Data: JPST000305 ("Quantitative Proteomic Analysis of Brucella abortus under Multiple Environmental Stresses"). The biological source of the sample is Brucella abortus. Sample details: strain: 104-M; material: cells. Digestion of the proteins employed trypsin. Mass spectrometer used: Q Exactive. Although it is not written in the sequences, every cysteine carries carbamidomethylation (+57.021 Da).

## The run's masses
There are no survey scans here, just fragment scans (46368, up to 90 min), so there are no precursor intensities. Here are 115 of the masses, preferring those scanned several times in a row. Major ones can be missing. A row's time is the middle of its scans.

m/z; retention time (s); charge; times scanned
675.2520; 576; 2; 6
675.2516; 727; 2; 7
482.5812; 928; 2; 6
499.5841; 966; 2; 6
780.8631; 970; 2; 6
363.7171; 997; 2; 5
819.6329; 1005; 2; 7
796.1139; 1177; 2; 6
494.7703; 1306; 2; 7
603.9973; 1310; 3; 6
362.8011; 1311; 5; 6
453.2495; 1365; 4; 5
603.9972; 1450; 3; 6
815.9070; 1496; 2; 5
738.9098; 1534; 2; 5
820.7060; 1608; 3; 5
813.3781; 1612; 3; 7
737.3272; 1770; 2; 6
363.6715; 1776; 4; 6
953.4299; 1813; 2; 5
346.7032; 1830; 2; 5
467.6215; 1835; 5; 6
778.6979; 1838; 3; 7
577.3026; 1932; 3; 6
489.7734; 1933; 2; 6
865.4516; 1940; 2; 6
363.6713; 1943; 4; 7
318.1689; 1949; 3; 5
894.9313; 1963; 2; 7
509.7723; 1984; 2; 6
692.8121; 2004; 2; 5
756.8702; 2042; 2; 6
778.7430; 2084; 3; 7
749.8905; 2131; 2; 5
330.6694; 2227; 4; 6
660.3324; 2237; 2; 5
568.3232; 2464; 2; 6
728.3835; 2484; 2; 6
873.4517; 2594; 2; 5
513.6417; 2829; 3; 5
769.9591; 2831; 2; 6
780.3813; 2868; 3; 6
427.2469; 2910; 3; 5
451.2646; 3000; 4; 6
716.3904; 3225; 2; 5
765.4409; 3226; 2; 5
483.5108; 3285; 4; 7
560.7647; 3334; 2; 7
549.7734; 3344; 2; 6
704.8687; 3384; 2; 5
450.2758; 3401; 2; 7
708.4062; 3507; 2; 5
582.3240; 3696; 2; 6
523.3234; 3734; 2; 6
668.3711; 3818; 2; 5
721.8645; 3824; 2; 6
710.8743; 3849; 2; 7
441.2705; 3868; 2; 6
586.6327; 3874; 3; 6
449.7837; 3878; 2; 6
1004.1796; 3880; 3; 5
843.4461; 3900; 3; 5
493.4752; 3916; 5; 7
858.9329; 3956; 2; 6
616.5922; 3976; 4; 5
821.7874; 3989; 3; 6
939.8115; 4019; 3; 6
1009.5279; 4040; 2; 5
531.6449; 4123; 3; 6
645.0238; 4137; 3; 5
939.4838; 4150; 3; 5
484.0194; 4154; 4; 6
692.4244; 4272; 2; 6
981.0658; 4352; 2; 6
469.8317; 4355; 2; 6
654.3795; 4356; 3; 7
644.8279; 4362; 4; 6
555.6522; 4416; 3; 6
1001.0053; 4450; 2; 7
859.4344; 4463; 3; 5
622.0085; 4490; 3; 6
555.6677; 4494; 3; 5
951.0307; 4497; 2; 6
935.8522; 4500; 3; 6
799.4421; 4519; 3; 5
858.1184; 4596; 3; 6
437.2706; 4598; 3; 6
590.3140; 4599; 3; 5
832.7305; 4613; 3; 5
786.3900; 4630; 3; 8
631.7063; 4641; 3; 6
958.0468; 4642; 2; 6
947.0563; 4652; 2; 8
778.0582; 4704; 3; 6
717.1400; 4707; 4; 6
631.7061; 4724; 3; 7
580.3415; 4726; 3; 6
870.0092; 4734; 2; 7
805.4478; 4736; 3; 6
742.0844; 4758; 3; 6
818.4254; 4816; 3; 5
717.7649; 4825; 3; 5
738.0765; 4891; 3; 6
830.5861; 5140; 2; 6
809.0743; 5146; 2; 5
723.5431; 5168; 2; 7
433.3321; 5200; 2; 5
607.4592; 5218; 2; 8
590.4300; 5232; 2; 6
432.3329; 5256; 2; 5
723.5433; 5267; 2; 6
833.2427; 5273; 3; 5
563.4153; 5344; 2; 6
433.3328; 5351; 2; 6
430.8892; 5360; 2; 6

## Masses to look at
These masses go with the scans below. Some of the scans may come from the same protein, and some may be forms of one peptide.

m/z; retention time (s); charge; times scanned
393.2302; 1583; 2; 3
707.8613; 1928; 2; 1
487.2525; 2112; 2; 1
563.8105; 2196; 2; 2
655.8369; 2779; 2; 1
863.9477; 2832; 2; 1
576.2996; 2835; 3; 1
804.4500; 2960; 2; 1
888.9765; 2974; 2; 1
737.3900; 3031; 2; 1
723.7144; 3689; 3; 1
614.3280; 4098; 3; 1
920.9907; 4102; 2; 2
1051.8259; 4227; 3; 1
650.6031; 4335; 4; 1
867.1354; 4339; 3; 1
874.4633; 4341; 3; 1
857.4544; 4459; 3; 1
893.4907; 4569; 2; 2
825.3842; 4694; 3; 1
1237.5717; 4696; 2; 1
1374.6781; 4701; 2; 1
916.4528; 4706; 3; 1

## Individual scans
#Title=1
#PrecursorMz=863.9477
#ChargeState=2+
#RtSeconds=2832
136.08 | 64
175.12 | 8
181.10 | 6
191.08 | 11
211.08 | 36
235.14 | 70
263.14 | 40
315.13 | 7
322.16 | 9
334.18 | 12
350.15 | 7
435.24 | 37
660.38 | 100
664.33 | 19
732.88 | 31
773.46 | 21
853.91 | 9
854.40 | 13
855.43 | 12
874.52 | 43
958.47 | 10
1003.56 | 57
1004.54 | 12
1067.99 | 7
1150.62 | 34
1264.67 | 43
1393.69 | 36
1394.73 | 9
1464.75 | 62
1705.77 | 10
Call: YVAENFETLPKPYR [99%]
Interpreted peaks:
immonium Y 136.08
y1 175.12
a2 235.14
b2 263.14
internal-AEN 315.13
b3 334.18
y3 435.24
y5 660.38
y12^2+ 732.88
y6 773.46
parent-NH3^2+ 855.43
y7 874.52
y8 1003.56
y9 1150.62
y10 1264.67
y11 1393.69
y12 1464.75

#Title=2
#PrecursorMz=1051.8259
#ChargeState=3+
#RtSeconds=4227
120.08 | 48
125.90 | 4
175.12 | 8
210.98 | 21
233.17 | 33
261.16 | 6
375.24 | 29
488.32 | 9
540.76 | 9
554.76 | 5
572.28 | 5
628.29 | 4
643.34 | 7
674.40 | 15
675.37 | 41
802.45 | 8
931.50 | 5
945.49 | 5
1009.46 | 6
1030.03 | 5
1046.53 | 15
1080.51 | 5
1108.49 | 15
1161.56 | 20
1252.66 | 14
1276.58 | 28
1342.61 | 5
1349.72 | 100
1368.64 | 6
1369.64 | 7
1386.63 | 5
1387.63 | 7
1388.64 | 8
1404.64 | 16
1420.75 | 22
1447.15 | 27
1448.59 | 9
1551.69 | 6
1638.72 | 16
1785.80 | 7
Call: FLPDQDRPNEGVFSFQDDDEQWLSLR [99%]
Interpreted peaks:
immonium F 120.08
y1 175.12
a2 233.17
b2 261.16
y3 375.24
y4 488.32
y9-H2O^2+ 572.28
y5 674.40
y6 802.45
y7 931.50
y8 1046.53
y9 1161.56
y10 1276.58
b12 1368.64
b12 isotope 1369.64
y11-H2O 1386.63
y11-NH3 1387.63
y11-NH3 isotope 1388.64
y11 1404.64
y24^2+ 1447.15
y12 1551.69
y13 1638.72
y14 1785.80

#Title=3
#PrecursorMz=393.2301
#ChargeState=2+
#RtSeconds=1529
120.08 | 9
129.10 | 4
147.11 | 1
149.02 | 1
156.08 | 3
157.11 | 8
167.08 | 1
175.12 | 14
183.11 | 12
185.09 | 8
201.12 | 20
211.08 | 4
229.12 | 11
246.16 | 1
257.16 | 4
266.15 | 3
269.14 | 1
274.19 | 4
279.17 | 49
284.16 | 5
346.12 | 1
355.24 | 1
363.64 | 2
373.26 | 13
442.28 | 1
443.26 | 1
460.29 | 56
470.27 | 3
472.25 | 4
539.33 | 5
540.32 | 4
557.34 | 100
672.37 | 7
Call: IDPSVVR [99%]
Interpreted peaks:
internal-PS-H2O 167.08
y1 175.12
internal-PS 185.09
a2 201.12
b2 229.12
y2-NH3 257.16
internal-PSV-H2O 266.15
y2 274.19
y5^2+ 279.17
internal-PSV 284.16
y3 373.26
y4-H2O 442.28
y4-NH3 443.26
y4 460.29
y5-H2O 539.33
y5-NH3 540.32
y5 557.34
y6 672.37

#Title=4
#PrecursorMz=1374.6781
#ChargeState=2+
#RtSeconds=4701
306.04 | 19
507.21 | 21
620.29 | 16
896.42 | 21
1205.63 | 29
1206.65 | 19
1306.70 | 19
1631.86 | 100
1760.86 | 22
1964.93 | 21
Call: EVYDLYGFEPVETPLVEYTDALGK selected as M+1 [90%]
Interpreted peaks:
b4 507.21
b5 620.29
y8 896.42
y11 1205.63
y12 1306.70
y15 1631.86

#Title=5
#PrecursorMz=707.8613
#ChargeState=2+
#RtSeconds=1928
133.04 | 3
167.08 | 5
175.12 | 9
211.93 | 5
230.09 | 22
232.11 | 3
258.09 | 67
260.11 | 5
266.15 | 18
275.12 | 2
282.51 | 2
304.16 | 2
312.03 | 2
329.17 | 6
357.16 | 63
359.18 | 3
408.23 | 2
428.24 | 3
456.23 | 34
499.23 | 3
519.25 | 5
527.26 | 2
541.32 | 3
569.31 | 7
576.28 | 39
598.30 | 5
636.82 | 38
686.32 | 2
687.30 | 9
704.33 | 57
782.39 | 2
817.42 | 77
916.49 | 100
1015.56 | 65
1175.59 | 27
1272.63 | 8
Call: AAPCVVIQGSQER [99%]
Interpreted peaks:
immonium C(cam) 133.04
y1 175.12
internal-PC-CO 230.09
internal-CV-CO 232.11
internal-PC 258.09
internal-CV 260.11
y2 304.16
internal-PCV 357.16
internal-CVV 359.18
internal-PCVV 456.23
b5 499.23
y4 519.25
internal-PCVVI 569.31
y5 576.28
b6 598.30
y11^2+ 636.82
y6-H2O 686.32
y6-NH3 687.30
y6 704.33
y7 817.42
y8 916.49
y9 1015.56
y10 1175.59
y11 1272.63

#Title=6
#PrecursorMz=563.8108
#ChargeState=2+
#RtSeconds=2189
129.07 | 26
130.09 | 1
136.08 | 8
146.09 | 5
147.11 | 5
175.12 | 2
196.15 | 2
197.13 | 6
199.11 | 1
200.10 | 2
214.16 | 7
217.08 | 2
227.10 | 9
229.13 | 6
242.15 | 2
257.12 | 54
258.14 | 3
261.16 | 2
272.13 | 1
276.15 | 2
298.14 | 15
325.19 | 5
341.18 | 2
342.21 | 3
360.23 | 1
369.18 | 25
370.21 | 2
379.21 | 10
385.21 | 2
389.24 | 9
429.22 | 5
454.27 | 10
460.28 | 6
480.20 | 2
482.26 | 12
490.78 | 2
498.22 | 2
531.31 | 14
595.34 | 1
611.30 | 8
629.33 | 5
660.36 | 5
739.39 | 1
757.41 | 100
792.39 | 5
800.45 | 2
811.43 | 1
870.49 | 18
Call: GAQLPEAAIEK [99%]
Interpreted peaks:
b2 129.07
y1-NH3 130.09
y1 147.11
internal-PE-CO 199.11
internal-AQ 200.10
internal-QL-CO 214.16
internal-PE 227.10
a3 229.13
internal-QL 242.15
b3 257.12
internal-EAA 272.13
y2 276.15
internal-PEA 298.14
a4 342.21
internal-PEAA 369.18
b4 370.21
y7^2+ 379.21
internal-EAAI 385.21
y3 389.24
y4 460.28
internal-PEAAI 482.26
y9-H2O^2+ 490.78
y5 531.31
internal-PEAAIE 611.30
y6 660.36
y7-H2O 739.39
y7 757.41
y8 870.49

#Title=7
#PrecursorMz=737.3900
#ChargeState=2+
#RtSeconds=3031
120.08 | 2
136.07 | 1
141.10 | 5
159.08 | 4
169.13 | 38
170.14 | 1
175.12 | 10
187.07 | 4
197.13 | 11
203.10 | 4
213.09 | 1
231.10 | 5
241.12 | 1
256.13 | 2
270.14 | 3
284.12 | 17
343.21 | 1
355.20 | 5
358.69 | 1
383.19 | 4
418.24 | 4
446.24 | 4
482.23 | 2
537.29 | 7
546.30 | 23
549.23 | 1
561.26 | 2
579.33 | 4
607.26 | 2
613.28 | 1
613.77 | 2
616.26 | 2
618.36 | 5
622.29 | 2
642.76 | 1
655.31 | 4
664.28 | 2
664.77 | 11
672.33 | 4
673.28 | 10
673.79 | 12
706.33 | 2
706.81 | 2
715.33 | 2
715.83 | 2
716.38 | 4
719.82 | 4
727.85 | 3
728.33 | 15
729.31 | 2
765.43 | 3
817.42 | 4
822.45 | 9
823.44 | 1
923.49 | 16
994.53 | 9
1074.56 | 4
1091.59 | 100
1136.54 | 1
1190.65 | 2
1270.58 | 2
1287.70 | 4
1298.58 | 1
Call: GEPVPATGFSIGVSR [99%]
Interpreted peaks:
immonium F 120.08
a2 159.08
y1 175.12
b2 187.07
internal-PV 197.13
a3 256.13
internal-PAT 270.14
b3 284.12
y3-H2O 343.21
a4 355.20
b4 383.19
y4 418.24
y11-H2O^2+ 537.29
y11^2+ 546.30
y6 618.36
y7 765.43
y8 822.45
y9 923.49
y10 994.53
y11-NH3 1074.56
y11 1091.59
y12 1190.65
y13 1287.70

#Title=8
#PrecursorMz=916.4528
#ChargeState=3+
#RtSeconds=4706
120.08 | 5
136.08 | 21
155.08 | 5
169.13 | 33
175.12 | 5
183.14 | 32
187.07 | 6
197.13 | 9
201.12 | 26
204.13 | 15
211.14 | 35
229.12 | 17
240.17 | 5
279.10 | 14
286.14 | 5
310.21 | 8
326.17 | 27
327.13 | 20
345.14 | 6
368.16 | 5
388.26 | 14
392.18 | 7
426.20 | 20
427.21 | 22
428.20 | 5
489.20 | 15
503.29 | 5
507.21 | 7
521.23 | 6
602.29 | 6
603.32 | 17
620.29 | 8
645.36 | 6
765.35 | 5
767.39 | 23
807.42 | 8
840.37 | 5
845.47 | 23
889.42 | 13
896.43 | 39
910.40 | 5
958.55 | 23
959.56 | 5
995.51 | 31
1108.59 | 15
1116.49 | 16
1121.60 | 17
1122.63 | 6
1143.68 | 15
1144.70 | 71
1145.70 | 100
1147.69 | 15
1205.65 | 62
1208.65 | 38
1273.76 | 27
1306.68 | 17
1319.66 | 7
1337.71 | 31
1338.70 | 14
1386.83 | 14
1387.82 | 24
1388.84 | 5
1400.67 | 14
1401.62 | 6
Call: EVYDLYGFEPVETPLVEYTDALGK [99%]
Interpreted peaks:
immonium F 120.08
immonium Y 136.08
a2 201.12
y2 204.13
b2 229.12
internal-PLV 310.21
internal-EPV 326.17
internal-YGF 368.16
y4 388.26
b3 392.18
b4-H2O 489.20
y5 503.29
b4 507.21
b5-H2O 602.29
y11^2+ 603.32
b5 620.29
b6-H2O 765.35
y7 767.39
y15-H2O^2+ 807.42
b7 840.37
y8 896.43
y9 995.51
y10 1108.59
b9 1116.49
y11 1205.65
y12 1306.68

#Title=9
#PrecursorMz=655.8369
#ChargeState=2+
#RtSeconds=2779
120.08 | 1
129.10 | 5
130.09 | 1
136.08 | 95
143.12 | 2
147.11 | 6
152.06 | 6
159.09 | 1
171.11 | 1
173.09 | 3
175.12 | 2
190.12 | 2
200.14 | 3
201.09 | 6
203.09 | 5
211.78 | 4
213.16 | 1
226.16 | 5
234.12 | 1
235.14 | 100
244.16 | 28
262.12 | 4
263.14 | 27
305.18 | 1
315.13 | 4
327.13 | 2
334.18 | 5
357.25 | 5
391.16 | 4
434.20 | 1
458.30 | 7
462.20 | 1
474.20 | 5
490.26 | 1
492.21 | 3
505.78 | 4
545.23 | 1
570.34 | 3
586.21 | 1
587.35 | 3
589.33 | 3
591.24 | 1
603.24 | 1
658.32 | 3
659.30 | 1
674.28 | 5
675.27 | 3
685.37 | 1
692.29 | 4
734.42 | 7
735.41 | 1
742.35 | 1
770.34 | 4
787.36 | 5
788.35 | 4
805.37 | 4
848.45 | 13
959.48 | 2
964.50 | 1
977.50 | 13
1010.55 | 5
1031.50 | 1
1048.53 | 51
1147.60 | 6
Against scan 1, the neutral mass is about 416.22 Da lighter. The peaks in common include that scan's b2 and b3. Shifted by that mass: that scan's y5 to 244.16 (y2 here), y6 to 357.25 (y3 here), y7 to 458.30 (y4 here), y8 to 587.35 (y5 here), y10 to 848.45 (y7 here).
Call: YVAENFETLPK [99%]
Interpreted peaks:
immonium F 120.08
y1-H2O 129.10
y1-NH3 130.09
immonium Y 136.08
internal-VA-CO 143.12
y1 147.11
internal-VA 171.11
internal-AE-CO 173.09
internal-AE 201.09
y2-H2O 226.16
internal-NF-CO 234.12
a2 235.14
y2 244.16
internal-NF 262.12
b2 263.14
internal-AEN 315.13
b3 334.18
y3 357.25
internal-ENF 391.16
y4 458.30
internal-AENF 462.20
internal-NFET 492.21
y5 587.35
y6 734.42
y7 848.45
y8-H2O 959.48
y8 977.50
y9-NH3 1031.50
y9 1048.53
y10 1147.60

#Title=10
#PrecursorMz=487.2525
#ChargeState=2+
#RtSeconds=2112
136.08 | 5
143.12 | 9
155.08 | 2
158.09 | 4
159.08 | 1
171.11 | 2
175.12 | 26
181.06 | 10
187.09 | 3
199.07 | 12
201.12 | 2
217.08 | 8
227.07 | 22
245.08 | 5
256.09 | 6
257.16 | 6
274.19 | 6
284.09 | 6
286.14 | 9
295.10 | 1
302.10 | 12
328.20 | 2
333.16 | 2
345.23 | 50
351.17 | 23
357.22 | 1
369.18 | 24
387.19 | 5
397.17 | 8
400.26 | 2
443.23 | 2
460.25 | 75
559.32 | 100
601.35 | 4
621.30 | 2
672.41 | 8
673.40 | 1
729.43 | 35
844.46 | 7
Call: EDGLVDAVR [99%]
Interpreted peaks:
internal-GL-CO 143.12
y1-NH3 158.09
internal-GL 171.11
y1 175.12
a2 217.08
b2-H2O 227.07
b2 245.08
y2-NH3 257.16
y2 274.19
b3-H2O 284.09
internal-DGL 286.14
b3 302.10
y3-NH3 328.20
y3 345.23
b4-H2O 397.17
y4-NH3 443.23
y4 460.25
y5 559.32
y6 672.41
y7 729.43
y8 844.46

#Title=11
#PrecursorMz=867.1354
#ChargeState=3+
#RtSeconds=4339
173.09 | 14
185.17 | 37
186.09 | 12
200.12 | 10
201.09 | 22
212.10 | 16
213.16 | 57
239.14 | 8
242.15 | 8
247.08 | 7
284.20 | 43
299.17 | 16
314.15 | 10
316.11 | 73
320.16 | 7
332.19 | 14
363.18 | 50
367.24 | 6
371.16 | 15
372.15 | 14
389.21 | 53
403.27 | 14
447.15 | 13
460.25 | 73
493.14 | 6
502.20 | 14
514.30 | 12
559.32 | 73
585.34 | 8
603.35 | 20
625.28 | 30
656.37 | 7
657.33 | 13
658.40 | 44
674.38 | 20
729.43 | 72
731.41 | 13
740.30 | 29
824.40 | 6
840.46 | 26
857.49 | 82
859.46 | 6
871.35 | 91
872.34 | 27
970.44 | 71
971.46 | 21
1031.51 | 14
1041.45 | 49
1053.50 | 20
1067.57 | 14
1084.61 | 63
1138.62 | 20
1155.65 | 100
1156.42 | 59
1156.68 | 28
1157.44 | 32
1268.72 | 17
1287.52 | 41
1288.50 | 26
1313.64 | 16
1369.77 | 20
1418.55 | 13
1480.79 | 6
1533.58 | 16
Call: VLAFTAAGGADGAQTIANLQAVVAGNAK [99%]
Interpreted peaks:
internal-TA 173.09
a2 185.17
internal-AN 186.09
b2 213.16
internal-LQ 242.15
b3 284.20
internal-IAN 299.17
internal-AGNA 314.15
internal-AFT 320.16
y3 332.19
internal-DGAQ 372.15
y4 389.21
y5 460.25
b5-H2O 514.30
y6 559.32
b6-H2O 585.34
b6 603.35
b7-H2O 656.37
y7 658.40
b7 674.38
y8 729.43
b8 731.41
y9-NH3 840.46
y9 857.49
b10 859.46
b12 1031.51
y11 1084.61
y12-NH3 1138.62
y12 1155.65
y13 1268.72
b15-H2O 1313.64
y14 1369.77

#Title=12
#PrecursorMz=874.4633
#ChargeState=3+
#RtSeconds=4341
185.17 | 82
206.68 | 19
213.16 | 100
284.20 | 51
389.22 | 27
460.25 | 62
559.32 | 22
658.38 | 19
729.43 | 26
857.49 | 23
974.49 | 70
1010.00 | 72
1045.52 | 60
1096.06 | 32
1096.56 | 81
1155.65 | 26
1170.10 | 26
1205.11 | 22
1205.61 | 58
Call: VLAFTAAGGADGAQTIANLQAVVAGNAK, carrying a sodium ion in place of a proton (+21.982 Da) at an undetermined site [40%] or anything else [60%]
Interpreted peaks:
a2 185.17
b2 213.16
b3 284.20
y4 389.22
y5 460.25
y6 559.32
y7 658.38
y8 729.43
y9 857.49
y21^2+ 974.49
y22^2+ 1010.00
y23^2+ 1045.52
y24^2+ 1096.06
y24^2+ isotope 1096.56
y12 1155.65
y26^2+ 1205.11
y26^2+ isotope 1205.61

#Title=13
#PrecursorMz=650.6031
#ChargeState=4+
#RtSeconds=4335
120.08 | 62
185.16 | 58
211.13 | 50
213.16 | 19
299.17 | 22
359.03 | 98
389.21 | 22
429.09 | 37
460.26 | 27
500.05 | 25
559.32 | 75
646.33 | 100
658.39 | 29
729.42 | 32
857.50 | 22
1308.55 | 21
The same neutral mass as scan 11, in a different charge state and at about the same time. Shared peaks include that scan's b2, y4, y5, y6, y7, y8 and y9.
Call: VLAFTAAGGADGAQTIANLQAVVAGNAK [90%]
Interpreted peaks:
immonium F 120.08
a2 185.16
b2 213.16
internal-IAN 299.17
y4 389.21
y5 460.26
y6 559.32
y7 658.39
y8 729.42
y9 857.50

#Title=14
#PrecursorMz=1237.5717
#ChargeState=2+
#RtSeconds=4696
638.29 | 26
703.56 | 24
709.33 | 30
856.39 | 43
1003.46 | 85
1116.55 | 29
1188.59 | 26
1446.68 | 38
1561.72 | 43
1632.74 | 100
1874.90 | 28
Call: GEEGVQELADMQALFFAGGYEGR [90%]
Interpreted peaks:
y6 638.29
y7 709.33
y8 856.39
y9 1003.46
y10 1116.55
y13 1446.68
y14 1561.72
y15 1632.74
y17 1874.90

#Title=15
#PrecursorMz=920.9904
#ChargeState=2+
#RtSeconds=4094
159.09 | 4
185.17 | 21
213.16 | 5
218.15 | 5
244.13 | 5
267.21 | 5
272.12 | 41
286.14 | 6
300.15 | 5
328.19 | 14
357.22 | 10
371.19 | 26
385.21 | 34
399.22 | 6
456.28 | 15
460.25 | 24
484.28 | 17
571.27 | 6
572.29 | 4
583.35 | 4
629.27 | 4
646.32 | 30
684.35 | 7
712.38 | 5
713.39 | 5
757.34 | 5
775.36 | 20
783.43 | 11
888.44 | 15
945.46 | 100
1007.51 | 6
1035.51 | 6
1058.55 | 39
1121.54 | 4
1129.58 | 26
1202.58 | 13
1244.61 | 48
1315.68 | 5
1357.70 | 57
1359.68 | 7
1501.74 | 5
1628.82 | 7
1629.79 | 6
Call: VLDGVLDAIGLEGEGNAAK [99%]
Interpreted peaks:
a2 185.17
b2 213.16
y2 218.15
internal-DGV 272.12
internal-LDG 286.14
internal-LDA 300.15
b3 328.19
b4 385.21
internal-VLDA 399.22
a5 456.28
y5 460.25
b5 484.28
y6-H2O 571.27
y7 646.32
b7 712.38
y8-H2O 757.34
y8 775.36
b8 783.43
y9 888.44
y10 945.46
y11 1058.55
y12 1129.58
y13 1244.61
y14 1357.70
y17 1628.82

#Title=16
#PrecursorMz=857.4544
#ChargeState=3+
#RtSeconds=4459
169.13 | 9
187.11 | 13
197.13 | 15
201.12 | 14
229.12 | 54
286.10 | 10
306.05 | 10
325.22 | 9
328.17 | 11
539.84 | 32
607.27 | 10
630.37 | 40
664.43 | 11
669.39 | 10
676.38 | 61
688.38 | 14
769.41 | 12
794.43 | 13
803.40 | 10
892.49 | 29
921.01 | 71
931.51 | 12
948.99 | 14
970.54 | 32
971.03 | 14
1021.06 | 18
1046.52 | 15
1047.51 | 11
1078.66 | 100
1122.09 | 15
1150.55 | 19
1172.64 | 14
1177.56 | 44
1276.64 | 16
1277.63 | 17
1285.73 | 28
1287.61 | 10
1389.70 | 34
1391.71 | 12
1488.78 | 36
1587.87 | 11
Call: LDVSDTVGPVVVLVMDKDTQNLGR [99%]
Interpreted peaks:
internal-PV-CO 169.13
internal-VS 187.11
internal-PV 197.13
a2 201.12
b2 229.12
y6 688.38
y14^2+ 794.43
y7 803.40
y16^2+ 892.49
y17^2+ 921.01
y8 931.51
y18^2+ 970.54
y19^2+ 1021.06
y9 1046.52
y21^2+ 1122.09
y10 1177.56
y11 1276.64
y11 isotope 1277.63
y12 1389.70
y13 1488.78
y14 1587.87
Another precursor seems to contribute: VFSGNRPSLTLIHDMLDPYALGR/3 at m/z 858.12, with y6 676.38, y10 1150.55, b12 1285.73, y11 1287.61

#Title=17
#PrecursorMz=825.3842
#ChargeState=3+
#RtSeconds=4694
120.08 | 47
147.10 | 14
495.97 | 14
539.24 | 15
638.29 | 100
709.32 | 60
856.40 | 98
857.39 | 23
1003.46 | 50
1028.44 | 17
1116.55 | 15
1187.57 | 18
The same neutral mass as scan 14, in a different charge state and at about the same time. Recurring here: that scan's y6, y7, y8, y9 and y10.
Call: GEEGVQELADMQALFFAGGYEGR [90%]
Interpreted peaks:
immonium F 120.08
y6 638.29
y7 709.32
y8 856.40
y9 1003.46
b10 1028.44
y10 1116.55
y11 1187.57

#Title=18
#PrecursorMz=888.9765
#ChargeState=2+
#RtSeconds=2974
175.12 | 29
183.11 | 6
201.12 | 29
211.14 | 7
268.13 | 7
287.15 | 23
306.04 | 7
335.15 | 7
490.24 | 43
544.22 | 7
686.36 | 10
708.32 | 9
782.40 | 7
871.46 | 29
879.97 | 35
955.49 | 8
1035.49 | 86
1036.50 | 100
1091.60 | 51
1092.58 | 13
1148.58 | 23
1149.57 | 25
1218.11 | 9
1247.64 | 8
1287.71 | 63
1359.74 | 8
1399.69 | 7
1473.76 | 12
Compared with scan 7, this peptide measures about 303.17 Da heavier. Recurring here: scan 7's y1, y11 and y13. Shifted by that mass: scan 7's b2 to 490.24 (b4 here), b4 to 686.36 (b6 here).
Call: FRGEPVPATGFSIGVSR [90%]
Interpreted peaks:
y1 175.12
internal-SI-H2O 183.11
internal-SI 201.12
b2-NH3 287.15
b4 490.24
b6 686.36
parent-H2O^2+ 879.97
b9 955.49
y11 1091.60
y13 1287.71
b14-NH3 1399.69
y15 1473.76

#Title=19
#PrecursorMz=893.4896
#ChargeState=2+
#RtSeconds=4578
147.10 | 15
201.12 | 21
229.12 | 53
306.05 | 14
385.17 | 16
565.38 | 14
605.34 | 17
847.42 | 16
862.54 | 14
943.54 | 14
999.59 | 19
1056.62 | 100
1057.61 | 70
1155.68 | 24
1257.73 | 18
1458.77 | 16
Call: LDVSDTVGPVVVLVMDK [90%]
Interpreted peaks:
a2 201.12
b2 229.12
y5 605.34
y9 999.59
y10 1056.62
y11 1155.68

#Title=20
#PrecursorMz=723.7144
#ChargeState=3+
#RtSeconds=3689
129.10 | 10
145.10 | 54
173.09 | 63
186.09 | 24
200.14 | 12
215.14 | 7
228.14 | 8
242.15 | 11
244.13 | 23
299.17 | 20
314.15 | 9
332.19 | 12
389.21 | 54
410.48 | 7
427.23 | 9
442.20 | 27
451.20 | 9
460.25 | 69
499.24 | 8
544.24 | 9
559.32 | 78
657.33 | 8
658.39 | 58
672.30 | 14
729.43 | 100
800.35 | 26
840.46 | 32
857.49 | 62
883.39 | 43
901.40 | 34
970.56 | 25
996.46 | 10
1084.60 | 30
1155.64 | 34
Relative to scan 13, the neutral mass is about 430.26 Da lighter. Recurring here: scan 13's y4, y5, y6, y7, y8 and y9.
Call: TAAGGADGAQTIANLQAVVAGNAK [99%]
Interpreted peaks:
y1-H2O 129.10
a2 145.10
b2 173.09
internal-AN 186.09
y2-H2O 200.14
internal-TI 215.14
internal-NL 228.14
internal-LQ 242.15
b3 244.13
internal-IAN 299.17
internal-AGNA 314.15
y3 332.19
y4 389.21
internal-ANLQ 427.23
y5 460.25
b7 544.24
y6 559.32
y7 658.39
b9 672.30
y8 729.43
b10 800.35
y9-NH3 840.46
y9 857.49
b11-H2O 883.39
b11 901.40
y10 970.56
b12-H2O 996.46
y11 1084.60
y12 1155.64

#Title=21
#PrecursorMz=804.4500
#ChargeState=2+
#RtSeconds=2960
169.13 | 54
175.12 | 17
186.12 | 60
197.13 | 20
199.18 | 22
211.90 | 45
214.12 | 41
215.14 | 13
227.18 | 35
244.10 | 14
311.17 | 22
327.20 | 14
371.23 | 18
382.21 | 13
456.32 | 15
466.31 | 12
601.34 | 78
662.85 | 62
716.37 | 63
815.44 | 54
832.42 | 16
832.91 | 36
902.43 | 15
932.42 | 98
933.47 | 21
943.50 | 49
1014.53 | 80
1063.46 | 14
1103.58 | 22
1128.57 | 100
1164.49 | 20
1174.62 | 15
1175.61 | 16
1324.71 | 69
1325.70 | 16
Call: LGIPVNAQVDGQLQR [99%]
Interpreted peaks:
internal-PV-CO 169.13
y1 175.12
internal-VN-CO 186.12
internal-PV 197.13
internal-VN 214.12
internal-PVN 311.17
internal-PVNA 382.21
y5 601.34
y12^2+ 662.85
y6 716.37
y7 815.44
y8 943.50
y9 1014.53
y10 1128.57
b12-H2O 1174.62
b12-NH3 1175.61
y12 1324.71

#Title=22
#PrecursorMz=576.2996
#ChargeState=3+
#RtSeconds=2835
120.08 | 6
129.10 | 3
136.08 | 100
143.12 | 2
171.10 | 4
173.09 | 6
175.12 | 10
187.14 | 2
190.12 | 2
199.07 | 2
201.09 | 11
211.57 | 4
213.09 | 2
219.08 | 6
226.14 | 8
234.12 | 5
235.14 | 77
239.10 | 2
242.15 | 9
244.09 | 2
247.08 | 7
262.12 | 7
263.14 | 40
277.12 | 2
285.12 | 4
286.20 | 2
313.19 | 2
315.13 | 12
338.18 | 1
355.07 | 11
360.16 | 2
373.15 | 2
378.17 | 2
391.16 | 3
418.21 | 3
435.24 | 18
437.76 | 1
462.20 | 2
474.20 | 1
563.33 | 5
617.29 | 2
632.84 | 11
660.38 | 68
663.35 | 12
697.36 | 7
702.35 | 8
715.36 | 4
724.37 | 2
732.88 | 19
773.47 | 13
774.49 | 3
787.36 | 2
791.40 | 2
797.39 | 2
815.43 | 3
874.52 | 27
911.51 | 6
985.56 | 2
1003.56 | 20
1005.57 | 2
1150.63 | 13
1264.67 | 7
Same neutral mass as scan 1, at another charge and at about the same time. Recurring here: that scan's y3, y5, y6, y7, y8, y9, y10 and y12^2+.
Call: YVAENFETLPKPYR [99%]
Interpreted peaks:
immonium F 120.08
immonium Y 136.08
internal-AE-CO 173.09
y1 175.12
internal-AE 201.09
internal-NF-CO 234.12
a2 235.14
internal-EN 244.09
internal-NF 262.12
b2 263.14
internal-FE 277.12
internal-AEN 315.13
y2 338.18
internal-FET-H2O 360.16
internal-ENF-H2O 373.15
internal-FET 378.17
internal-ENF 391.16
y3-NH3 418.21
y3 435.24
y7^2+ 437.76
internal-AENF 462.20
y4 563.33
y10^2+ 632.84
y5 660.38
y11^2+ 697.36
y12-NH3^2+ 724.37
y12^2+ 732.88
y6 773.47
y7 874.52
y8-H2O 985.56
y8 1003.56
y9 1150.63
y10 1264.67

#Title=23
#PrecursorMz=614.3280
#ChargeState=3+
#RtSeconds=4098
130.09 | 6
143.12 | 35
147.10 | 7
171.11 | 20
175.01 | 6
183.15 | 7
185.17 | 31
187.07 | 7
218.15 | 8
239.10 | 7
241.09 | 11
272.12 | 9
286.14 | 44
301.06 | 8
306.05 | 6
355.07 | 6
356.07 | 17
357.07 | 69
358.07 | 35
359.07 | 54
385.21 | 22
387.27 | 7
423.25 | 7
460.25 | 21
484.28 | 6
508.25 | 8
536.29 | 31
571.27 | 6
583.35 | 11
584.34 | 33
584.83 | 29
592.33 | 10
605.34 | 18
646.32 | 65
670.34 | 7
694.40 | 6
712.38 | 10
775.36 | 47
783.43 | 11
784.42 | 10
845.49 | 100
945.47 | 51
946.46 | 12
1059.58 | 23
Same neutral mass as scan 15, in a different charge state and at about the same time. The peaks in common include that scan's b5, b7, b8, y2, y5, y7, y8 and y10.
Call: VLDGVLDAIGLEGEGNAAK [99%]
Interpreted peaks:
y1-NH3 130.09
a2 185.17
y2 218.15
internal-DGV 272.12
y6-H2O^2+ 286.14
b4 385.21
y5 460.25
b5 484.28
y6-H2O 571.27
y7 646.32
y14-H2O^2+ 670.34
b7 712.38
y8 775.36
b8 783.43
y10 945.47

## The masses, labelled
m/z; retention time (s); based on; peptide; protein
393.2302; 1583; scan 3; IDPSVVR; hisS
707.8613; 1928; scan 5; AAPCVVIQGSQER; hisS
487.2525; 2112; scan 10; EDGLVDAVR; hisS
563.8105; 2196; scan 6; GAQLPEAAIEK; hisS
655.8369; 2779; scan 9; YVAENFETLPK; hisS
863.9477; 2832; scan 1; YVAENFETLPKPYR; hisS
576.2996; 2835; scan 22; YVAENFETLPKPYR; hisS
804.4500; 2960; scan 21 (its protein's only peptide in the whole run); LGIPVNAQVDGQLQR; Transcriptional regulator, RpiR family (Q578M4) (rests on one peptide)
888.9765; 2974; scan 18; FRGEPVPATGFSIGVSR; hisS
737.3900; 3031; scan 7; GEPVPATGFSIGVSR; hisS
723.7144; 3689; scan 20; TAAGGADGAQTIANLQAVVAGNAK; hisS
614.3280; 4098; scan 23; VLDGVLDAIGLEGEGNAAK; hisS
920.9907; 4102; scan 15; VLDGVLDAIGLEGEGNAAK; hisS
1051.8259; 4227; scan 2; FLPDQDRPNEGVFSFQDDDEQWLSLR; hisS
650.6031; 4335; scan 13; VLAFTAAGGADGAQTIANLQAVVAGNAK; hisS
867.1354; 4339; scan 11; VLAFTAAGGADGAQTIANLQAVVAGNAK; hisS
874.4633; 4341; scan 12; VLAFTAAGGADGAQTIANLQAVVAGNAK with a sodium ion in place of a proton (+21.982 Da) (unlocalised) (only a guess); hisS, if the peptide is right
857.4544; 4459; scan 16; LDVSDTVGPVVVLVMDKDTQNLGR; hisS
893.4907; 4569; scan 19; LDVSDTVGPVVVLVMDK; hisS
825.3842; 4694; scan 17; GEEGVQELADMQALFFAGGYEGR; hisS
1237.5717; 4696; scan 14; GEEGVQELADMQALFFAGGYEGR; hisS
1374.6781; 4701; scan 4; EVYDLYGFEPVETPLVEYTDALGK selected as M+1; hisS
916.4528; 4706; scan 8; EVYDLYGFEPVETPLVEYTDALGK; hisS

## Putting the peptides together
- Scans 1, 2, 3, 4, 5, 6, 7, 8, 9, 10, 11, 13, 14, 15, 16, 17, 18, 19, 20, 22 and 23: 16 peptides of Histidine--tRNA ligase (hisS, Q579Q8). These scans cover residues 36-85, 95-108, 175-193, 230-291, 294-300, 344-360, 371-394, 429-441 and 479-487 of its 502 residues. Scan 12 may belong here too.